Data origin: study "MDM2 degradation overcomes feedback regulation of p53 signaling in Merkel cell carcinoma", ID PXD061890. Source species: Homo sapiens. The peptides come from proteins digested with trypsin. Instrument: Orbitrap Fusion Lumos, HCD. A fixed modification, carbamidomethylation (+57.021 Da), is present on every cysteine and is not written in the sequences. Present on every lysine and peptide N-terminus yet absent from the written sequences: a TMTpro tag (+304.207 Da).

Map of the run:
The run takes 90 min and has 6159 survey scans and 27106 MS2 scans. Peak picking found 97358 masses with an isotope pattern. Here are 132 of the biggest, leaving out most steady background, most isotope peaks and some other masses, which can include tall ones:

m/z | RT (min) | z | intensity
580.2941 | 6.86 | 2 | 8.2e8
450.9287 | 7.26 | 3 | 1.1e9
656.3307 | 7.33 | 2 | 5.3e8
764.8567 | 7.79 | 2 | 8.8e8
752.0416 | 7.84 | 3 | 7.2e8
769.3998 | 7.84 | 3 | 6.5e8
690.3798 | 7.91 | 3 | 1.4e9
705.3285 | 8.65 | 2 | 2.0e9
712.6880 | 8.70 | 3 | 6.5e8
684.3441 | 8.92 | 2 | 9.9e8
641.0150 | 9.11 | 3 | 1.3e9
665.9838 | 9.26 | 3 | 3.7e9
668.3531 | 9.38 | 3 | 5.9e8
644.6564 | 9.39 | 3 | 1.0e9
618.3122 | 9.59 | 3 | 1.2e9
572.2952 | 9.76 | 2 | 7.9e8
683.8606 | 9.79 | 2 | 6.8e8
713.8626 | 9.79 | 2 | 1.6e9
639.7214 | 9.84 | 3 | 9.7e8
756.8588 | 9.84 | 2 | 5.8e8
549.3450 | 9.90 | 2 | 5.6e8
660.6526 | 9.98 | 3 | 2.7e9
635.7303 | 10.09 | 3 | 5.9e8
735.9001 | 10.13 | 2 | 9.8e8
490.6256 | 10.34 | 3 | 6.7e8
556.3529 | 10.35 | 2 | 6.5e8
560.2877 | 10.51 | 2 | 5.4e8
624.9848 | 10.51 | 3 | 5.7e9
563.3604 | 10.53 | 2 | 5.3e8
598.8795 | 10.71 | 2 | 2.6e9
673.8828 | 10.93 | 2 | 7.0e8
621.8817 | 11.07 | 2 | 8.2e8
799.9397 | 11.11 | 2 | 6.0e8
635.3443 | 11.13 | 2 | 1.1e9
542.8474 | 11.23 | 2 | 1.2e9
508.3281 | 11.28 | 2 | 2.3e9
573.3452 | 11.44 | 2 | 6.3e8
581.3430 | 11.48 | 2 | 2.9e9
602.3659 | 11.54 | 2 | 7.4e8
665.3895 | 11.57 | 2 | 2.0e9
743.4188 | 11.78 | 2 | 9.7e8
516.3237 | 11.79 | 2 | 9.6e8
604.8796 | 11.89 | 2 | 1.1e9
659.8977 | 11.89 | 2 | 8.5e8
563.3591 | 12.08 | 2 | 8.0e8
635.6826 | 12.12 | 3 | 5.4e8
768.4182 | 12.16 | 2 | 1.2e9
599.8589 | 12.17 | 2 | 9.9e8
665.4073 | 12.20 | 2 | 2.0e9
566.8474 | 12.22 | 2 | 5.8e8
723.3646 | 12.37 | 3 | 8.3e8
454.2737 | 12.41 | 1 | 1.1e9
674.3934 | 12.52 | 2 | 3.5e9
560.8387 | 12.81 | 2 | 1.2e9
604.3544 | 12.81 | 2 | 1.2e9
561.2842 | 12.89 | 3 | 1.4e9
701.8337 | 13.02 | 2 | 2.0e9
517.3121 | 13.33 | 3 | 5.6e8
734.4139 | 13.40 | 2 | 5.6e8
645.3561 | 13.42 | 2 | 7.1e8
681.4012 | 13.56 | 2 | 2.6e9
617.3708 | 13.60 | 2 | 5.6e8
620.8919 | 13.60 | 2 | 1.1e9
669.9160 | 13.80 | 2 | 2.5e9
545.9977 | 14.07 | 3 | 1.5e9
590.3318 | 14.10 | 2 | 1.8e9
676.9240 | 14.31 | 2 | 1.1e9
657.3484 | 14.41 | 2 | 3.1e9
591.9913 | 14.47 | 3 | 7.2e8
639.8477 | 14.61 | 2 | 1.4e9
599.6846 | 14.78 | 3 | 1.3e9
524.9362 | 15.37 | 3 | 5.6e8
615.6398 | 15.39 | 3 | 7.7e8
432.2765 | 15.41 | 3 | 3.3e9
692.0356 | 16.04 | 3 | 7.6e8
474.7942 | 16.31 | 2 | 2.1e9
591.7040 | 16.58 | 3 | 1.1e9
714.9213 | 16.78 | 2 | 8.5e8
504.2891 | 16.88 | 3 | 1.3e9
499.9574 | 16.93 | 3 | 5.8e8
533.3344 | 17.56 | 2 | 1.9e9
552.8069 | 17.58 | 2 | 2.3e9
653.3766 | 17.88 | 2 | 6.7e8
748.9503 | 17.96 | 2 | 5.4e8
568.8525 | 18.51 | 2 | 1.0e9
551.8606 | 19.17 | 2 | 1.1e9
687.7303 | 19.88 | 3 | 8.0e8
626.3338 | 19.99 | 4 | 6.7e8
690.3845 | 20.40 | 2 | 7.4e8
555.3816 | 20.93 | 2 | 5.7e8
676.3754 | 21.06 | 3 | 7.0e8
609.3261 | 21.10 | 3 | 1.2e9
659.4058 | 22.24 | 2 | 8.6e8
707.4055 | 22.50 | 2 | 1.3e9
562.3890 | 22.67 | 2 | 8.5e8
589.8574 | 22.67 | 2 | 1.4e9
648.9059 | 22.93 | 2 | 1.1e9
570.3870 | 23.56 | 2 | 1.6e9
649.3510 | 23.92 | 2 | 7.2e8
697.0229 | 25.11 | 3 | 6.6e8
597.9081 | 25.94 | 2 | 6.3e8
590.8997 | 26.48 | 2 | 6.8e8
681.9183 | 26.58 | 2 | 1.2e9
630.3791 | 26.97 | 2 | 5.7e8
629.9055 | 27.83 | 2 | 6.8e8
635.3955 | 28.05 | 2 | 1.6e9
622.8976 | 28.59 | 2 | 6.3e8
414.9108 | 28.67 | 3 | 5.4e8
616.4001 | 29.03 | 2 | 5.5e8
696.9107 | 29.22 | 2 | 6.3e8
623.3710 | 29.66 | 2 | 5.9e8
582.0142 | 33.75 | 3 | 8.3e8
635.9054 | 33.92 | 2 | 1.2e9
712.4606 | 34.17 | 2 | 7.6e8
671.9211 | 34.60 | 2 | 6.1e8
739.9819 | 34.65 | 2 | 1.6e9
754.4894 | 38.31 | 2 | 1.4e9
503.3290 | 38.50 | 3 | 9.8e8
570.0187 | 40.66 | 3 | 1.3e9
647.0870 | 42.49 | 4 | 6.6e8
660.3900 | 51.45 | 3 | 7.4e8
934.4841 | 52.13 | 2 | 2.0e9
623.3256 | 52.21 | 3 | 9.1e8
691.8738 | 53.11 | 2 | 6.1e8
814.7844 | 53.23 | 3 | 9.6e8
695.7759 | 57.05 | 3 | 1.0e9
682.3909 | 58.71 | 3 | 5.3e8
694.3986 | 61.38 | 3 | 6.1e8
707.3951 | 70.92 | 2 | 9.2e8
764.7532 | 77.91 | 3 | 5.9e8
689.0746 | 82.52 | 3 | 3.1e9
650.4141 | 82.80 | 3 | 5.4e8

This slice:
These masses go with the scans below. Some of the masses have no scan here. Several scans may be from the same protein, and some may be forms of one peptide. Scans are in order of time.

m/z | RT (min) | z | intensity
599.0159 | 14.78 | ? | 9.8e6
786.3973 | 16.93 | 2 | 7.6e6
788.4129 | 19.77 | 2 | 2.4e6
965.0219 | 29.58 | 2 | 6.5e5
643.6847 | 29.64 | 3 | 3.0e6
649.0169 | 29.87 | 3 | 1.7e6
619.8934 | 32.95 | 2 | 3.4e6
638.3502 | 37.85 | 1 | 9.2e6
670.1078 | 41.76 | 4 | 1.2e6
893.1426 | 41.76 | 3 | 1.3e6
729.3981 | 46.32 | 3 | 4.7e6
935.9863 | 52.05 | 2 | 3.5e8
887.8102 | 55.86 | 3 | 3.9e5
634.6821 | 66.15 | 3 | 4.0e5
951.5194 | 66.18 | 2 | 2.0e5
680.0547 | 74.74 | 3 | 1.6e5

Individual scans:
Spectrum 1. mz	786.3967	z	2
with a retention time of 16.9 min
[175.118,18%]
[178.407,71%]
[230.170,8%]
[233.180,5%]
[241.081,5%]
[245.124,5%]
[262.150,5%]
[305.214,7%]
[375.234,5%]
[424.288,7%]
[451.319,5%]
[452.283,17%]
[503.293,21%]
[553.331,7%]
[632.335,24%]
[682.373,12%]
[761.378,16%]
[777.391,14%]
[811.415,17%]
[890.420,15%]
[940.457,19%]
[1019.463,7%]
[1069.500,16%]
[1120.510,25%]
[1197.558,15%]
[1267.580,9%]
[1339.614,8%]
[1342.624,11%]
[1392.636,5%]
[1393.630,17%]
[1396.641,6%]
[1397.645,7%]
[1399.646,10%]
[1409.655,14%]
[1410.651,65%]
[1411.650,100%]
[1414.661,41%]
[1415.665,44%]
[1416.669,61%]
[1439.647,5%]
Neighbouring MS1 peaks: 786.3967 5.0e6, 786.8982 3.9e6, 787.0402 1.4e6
Interpreted peaks: y1 at 175.118, y2 at 262.150, y3 at 375.234, y4 at 503.293, y5 at 632.335, y6 at 761.378, y7 at 890.420, y8 at 1019.463, y9 at 1120.510, b1 at 452.283, b2 at 553.331, b3 at 682.373, b4 at 811.415, b5 at 940.457, b6 at 1069.500, b7 at 1197.558, y2-17 at 245.124, a1 at 424.288, prec-18^2+ at 777.391, tag ion at 305.214
Leading candidate: FTEEEEQLSR - 99%
Source protein: Cocaine esterase (CES2, O00748)

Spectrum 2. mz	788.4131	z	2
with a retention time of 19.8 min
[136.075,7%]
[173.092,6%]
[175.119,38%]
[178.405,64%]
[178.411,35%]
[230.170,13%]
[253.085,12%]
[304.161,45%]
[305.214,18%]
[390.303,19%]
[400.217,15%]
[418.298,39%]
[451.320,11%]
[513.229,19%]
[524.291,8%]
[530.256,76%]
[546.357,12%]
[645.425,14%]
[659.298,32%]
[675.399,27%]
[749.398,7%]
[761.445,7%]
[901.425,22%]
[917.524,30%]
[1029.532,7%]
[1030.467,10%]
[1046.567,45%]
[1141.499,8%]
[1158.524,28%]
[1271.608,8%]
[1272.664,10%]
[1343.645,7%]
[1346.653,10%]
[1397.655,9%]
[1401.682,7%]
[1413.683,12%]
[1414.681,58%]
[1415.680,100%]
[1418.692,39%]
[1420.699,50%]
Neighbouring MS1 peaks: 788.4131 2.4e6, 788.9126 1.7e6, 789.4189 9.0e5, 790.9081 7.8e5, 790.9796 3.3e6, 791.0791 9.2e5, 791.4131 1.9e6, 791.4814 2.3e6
Interpreted peaks: y1 at 175.119, y2 at 304.161, y4 at 530.256, y5 at 659.298, y7 at 901.425, y8 at 1030.467, y9 at 1158.524, b1 at 418.298, b2 at 546.357, b3 at 675.399, b5 at 917.524, b6 at 1046.567, b8 at 1272.664, y4-17 at 513.229, y9-17 at 1141.499, b6-17 at 1029.532, a1 at 390.303, tag ion at 305.214
Leading candidate: IQELEEPEER - 99%
Source protein: Cocaine esterase (CES2, O00748)

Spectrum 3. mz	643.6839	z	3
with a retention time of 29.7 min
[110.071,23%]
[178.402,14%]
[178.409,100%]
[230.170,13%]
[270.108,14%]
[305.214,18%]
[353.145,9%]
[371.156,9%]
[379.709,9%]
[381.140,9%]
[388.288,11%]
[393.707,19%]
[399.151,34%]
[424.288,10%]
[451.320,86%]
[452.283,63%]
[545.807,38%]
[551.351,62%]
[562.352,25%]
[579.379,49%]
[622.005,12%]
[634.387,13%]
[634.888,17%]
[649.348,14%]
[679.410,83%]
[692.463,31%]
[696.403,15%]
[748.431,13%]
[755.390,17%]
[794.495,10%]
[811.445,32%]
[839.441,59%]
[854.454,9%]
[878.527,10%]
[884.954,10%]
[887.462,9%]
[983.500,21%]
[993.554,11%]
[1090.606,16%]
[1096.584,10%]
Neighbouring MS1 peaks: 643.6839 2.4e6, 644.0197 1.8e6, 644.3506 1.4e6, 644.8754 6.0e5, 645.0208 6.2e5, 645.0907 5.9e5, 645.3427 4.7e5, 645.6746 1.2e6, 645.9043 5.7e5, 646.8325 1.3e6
Interpreted peaks: y1 at 451.320, y2 at 579.379, y3 at 692.463, y5 at 878.527, y6 at 993.554, y7 at 1090.606, y7^2+ at 545.807, b1 at 452.283, b2 at 551.351, b3 at 679.410, b4 at 839.441, y2-17 at 562.352, a1 at 424.288, a4 at 811.445, int PDG at 270.108, int PDGE at 399.151, tag ion at 305.214
Leading candidate: FVQCPDGELQK - 99%
Source protein: RuvB-like 2 (RUVBL2, Q9Y230)

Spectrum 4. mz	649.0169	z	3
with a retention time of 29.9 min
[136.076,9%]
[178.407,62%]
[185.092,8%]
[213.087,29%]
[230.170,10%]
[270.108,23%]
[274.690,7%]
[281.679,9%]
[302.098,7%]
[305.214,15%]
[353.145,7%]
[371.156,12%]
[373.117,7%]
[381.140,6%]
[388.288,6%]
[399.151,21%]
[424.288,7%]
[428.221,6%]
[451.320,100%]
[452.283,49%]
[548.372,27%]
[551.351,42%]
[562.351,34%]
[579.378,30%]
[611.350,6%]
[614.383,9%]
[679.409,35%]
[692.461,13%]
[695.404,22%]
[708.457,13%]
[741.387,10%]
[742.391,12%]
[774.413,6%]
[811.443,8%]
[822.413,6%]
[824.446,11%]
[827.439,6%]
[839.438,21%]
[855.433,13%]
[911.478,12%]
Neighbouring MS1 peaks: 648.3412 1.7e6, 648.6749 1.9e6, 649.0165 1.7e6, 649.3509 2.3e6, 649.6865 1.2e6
Compared with scan 3, the neutral mass is about 16.00 Da heavier. The peaks in common include scan 3's b1, b2, b3, b4, y1, y2 and y3.
Interpreted peaks: y1 at 451.320, y2 at 579.378, y3 at 692.461, b1 at 452.283, b2 at 551.351, b3 at 679.409, b4 at 839.438, y2-17 at 562.351, y2-17^2+ at 281.679, b4-17 at 822.413, a1 at 424.288, a4 at 811.443, int DGE at 302.098, tag ion at 305.214
Leading candidate: FVQCP[Oxidation]DGELQK - 65%
Source protein: RuvB-like 2 (RUVBL2, Q9Y230), if the peptide is right

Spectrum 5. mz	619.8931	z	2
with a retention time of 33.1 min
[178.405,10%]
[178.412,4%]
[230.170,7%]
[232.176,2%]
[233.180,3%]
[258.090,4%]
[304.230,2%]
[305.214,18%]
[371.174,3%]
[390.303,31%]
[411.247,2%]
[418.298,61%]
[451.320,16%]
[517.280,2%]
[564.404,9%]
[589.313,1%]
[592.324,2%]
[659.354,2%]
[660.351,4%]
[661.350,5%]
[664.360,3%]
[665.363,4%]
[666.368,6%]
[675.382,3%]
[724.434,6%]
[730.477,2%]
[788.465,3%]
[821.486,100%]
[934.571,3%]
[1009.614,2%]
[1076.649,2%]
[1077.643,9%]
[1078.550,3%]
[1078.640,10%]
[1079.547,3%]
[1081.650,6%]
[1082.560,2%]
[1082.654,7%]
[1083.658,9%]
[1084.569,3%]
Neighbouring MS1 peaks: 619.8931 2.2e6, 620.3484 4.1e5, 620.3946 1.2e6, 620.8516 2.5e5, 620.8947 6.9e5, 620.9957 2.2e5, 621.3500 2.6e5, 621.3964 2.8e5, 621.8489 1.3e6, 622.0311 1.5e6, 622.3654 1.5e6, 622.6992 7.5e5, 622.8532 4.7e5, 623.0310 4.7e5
Interpreted peaks: none made
Leading candidate: no confident match

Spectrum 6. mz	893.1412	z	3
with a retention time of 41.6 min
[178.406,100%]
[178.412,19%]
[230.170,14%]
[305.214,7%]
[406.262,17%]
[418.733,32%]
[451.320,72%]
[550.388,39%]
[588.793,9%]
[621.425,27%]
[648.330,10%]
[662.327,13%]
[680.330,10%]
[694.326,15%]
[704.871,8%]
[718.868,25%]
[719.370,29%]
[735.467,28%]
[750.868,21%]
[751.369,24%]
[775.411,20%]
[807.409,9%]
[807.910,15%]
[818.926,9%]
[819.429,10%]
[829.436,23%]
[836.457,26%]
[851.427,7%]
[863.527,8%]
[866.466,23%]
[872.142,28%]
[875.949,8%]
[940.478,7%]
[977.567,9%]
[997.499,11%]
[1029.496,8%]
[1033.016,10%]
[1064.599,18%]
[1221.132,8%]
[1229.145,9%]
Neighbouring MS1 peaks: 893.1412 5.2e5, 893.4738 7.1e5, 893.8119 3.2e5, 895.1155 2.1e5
Interpreted peaks: y1 at 451.320, y2 at 550.388, y3 at 621.425, y4 at 735.467, y5 at 863.527, y6 at 977.567, y7 at 1064.599, b4 at 836.457, b4^2+ at 418.733, b8^2+ at 694.326, b9^2+ at 750.868, b10^2+ at 807.409, b4-17 at 819.429, tag ion at 305.214, b9^2+ M+1 at 751.369, b10^2+ M+1 at 807.910
Leading candidate: YRPDM[Oxidation]PCFLLSNQNAVK - 99%
Source protein: Disks large-associated protein 5 (DLGAP5, Q15398)

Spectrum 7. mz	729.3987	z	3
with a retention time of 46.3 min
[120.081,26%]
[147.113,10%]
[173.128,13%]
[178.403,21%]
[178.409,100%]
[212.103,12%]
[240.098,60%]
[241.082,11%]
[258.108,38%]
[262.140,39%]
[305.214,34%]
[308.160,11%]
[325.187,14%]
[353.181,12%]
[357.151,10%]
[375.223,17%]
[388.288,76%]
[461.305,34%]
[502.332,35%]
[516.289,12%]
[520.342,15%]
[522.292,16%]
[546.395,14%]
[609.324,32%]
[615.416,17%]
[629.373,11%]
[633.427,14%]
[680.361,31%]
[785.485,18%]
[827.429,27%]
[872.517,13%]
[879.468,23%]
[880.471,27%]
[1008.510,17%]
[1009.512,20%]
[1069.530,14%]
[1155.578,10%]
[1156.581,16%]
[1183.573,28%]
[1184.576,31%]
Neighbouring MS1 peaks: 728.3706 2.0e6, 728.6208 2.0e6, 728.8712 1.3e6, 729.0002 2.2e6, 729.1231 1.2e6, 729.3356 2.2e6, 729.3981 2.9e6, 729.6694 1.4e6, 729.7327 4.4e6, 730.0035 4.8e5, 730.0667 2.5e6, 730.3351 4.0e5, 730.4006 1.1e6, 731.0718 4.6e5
Interpreted peaks: none made
Leading candidate: unknown

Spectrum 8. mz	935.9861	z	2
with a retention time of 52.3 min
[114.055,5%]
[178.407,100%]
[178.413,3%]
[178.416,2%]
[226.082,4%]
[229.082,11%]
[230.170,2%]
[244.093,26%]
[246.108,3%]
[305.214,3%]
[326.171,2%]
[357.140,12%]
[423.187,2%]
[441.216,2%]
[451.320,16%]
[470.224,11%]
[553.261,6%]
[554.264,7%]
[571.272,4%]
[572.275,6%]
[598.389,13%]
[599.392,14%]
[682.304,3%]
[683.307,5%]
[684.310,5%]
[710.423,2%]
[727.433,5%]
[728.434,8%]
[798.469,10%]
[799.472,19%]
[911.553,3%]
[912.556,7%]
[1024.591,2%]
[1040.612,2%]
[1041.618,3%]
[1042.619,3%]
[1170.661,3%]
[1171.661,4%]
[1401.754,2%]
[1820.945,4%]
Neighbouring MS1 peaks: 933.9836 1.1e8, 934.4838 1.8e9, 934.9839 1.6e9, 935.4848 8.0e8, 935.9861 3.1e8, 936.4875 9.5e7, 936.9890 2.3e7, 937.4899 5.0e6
Interpreted peaks: none made
Leading candidate: unknown

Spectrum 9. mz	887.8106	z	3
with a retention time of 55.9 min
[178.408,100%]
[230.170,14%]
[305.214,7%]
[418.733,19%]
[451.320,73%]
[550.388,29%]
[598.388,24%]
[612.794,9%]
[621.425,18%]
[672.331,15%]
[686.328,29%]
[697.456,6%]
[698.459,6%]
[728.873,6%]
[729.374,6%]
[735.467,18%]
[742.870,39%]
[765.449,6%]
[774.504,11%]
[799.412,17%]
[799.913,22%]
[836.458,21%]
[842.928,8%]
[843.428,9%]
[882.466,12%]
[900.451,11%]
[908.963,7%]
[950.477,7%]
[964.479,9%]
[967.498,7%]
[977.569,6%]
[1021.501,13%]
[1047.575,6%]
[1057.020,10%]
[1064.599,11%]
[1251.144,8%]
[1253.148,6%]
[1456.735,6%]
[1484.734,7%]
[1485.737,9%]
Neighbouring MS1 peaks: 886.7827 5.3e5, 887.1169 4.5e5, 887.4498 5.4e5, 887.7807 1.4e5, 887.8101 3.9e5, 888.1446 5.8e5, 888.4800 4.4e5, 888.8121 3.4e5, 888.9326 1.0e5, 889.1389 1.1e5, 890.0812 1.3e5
Relative to scan 6, the neutral mass is about 15.99 Da lighter. The peaks in common include scan 6's b4, b4^2+, y1, y2, y3, y4, y6 and y7. Shifted by that mass, divided by the ion's charge: scan 6's b8^2+ to 686.328, b9^2+ to 742.870, b10^2+ to 799.412.
Interpreted peaks: y1 at 451.320, y2 at 550.388, y3 at 621.425, y4 at 735.467, y6 at 977.569, y7 at 1064.599, b4 at 836.458, b4^2+ at 418.733, b5 at 967.498, b7^2+ at 612.794, b8^2+ at 686.328, b9 at 1484.734, b9^2+ at 742.870, b10^2+ at 799.412, b11^2+ at 842.928, y7-17 at 1047.575, b5-17 at 950.477, a9 at 1456.735, tag ion at 305.214, b10^2+ M+1 at 799.913, b11^2+ M+1 at 843.428, b9 M+1 at 1485.737
Leading candidate: YRPDMPCFLLSNQNAVK - 99%
Source protein: Disks large-associated protein 5 (DLGAP5, Q15398)

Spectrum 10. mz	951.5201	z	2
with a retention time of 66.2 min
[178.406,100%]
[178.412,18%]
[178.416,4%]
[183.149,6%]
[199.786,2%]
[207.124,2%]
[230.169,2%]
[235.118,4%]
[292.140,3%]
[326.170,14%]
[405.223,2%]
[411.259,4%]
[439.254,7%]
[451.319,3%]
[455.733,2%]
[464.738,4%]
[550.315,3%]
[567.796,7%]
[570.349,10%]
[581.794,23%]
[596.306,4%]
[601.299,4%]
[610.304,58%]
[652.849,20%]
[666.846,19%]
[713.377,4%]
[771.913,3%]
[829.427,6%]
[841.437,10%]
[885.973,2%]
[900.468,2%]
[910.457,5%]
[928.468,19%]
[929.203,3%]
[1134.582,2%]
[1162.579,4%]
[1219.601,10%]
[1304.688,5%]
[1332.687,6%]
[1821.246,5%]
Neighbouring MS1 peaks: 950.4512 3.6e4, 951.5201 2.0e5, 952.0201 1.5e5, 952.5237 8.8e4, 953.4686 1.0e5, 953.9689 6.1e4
Interpreted peaks: y5 at 570.349, b3 at 550.315, b4 at 713.377, b5 at 841.437, b6 at 928.468, b8 at 1162.579, b8^2+ at 581.794, b9 at 1219.601, b9^2+ at 610.304, b10 at 1332.687, b10^2+ at 666.846, b12^2+ at 771.913, b13^2+ at 829.427, b14^2+ at 885.973, b6-18 at 910.457, b9-18^2+ at 601.299, a6 at 900.468, a8 at 1134.582, a10 at 1304.688, int PH-28 at 207.124, int PH at 235.118, int PHG at 292.140, int PID at 326.170, int PHGI at 405.223, int IPID at 439.254
Leading candidate: GTSYQSPHGIPIDLL - 99%
Source protein: RuvB-like 2 (RUVBL2, Q9Y230)

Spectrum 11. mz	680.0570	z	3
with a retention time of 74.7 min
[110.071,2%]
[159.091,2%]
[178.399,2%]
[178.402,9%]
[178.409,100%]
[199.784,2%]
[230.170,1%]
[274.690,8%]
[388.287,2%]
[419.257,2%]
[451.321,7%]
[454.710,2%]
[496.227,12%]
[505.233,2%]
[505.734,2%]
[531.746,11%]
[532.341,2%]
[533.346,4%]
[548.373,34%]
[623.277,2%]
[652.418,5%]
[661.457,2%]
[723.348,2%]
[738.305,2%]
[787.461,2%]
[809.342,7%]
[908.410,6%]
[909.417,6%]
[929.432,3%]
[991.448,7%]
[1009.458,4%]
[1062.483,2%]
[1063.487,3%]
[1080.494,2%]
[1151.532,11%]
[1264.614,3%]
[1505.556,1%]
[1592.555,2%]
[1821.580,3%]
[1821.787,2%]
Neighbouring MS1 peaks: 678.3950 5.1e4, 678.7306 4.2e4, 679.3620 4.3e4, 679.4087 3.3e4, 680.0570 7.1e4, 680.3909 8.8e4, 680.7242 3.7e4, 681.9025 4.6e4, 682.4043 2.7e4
Interpreted peaks: none made
Leading candidate: none found

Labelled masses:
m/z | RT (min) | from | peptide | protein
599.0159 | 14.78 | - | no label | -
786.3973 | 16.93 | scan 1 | FTEEEEQLSR | CES2
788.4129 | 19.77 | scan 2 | IQELEEPEER | CES2
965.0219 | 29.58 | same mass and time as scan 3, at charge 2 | FVQCPDGELQK | RUVBL2
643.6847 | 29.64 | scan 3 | FVQCPDGELQK | RUVBL2
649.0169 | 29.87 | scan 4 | FVQCP[Oxidation]DGELQK (uncertain) | RUVBL2, if the peptide is right
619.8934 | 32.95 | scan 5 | no label | -
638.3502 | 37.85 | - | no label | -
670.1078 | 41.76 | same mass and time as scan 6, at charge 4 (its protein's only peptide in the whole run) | YRPDM[Oxidation]PCFLLSNQNAVK | DLGAP5 (rests on one peptide)
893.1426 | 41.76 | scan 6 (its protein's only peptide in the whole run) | YRPDM[Oxidation]PCFLLSNQNAVK | DLGAP5 (rests on one peptide)
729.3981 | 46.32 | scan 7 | no label | -
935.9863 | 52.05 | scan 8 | no label | -
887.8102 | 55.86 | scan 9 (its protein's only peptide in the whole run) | YRPDMPCFLLSNQNAVK | DLGAP5 (rests on one peptide)
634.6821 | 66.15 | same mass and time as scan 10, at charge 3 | GTSYQSPHGIPIDLL | RUVBL2
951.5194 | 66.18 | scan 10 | GTSYQSPHGIPIDLL | RUVBL2
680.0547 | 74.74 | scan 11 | no label | -

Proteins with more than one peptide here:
- Scans 1 and 2: 2 peptides of Cocaine esterase (CES2, O00748). These scans cover residues 476-485 and 546-555 of its 559 residues.
- Scans 3 and 10: 2 peptides of RuvB-like 2 (RUVBL2, Q9Y230). These scans cover residues 224-234 and 337-351 of its 463 residues. Scan 4 may belong here too.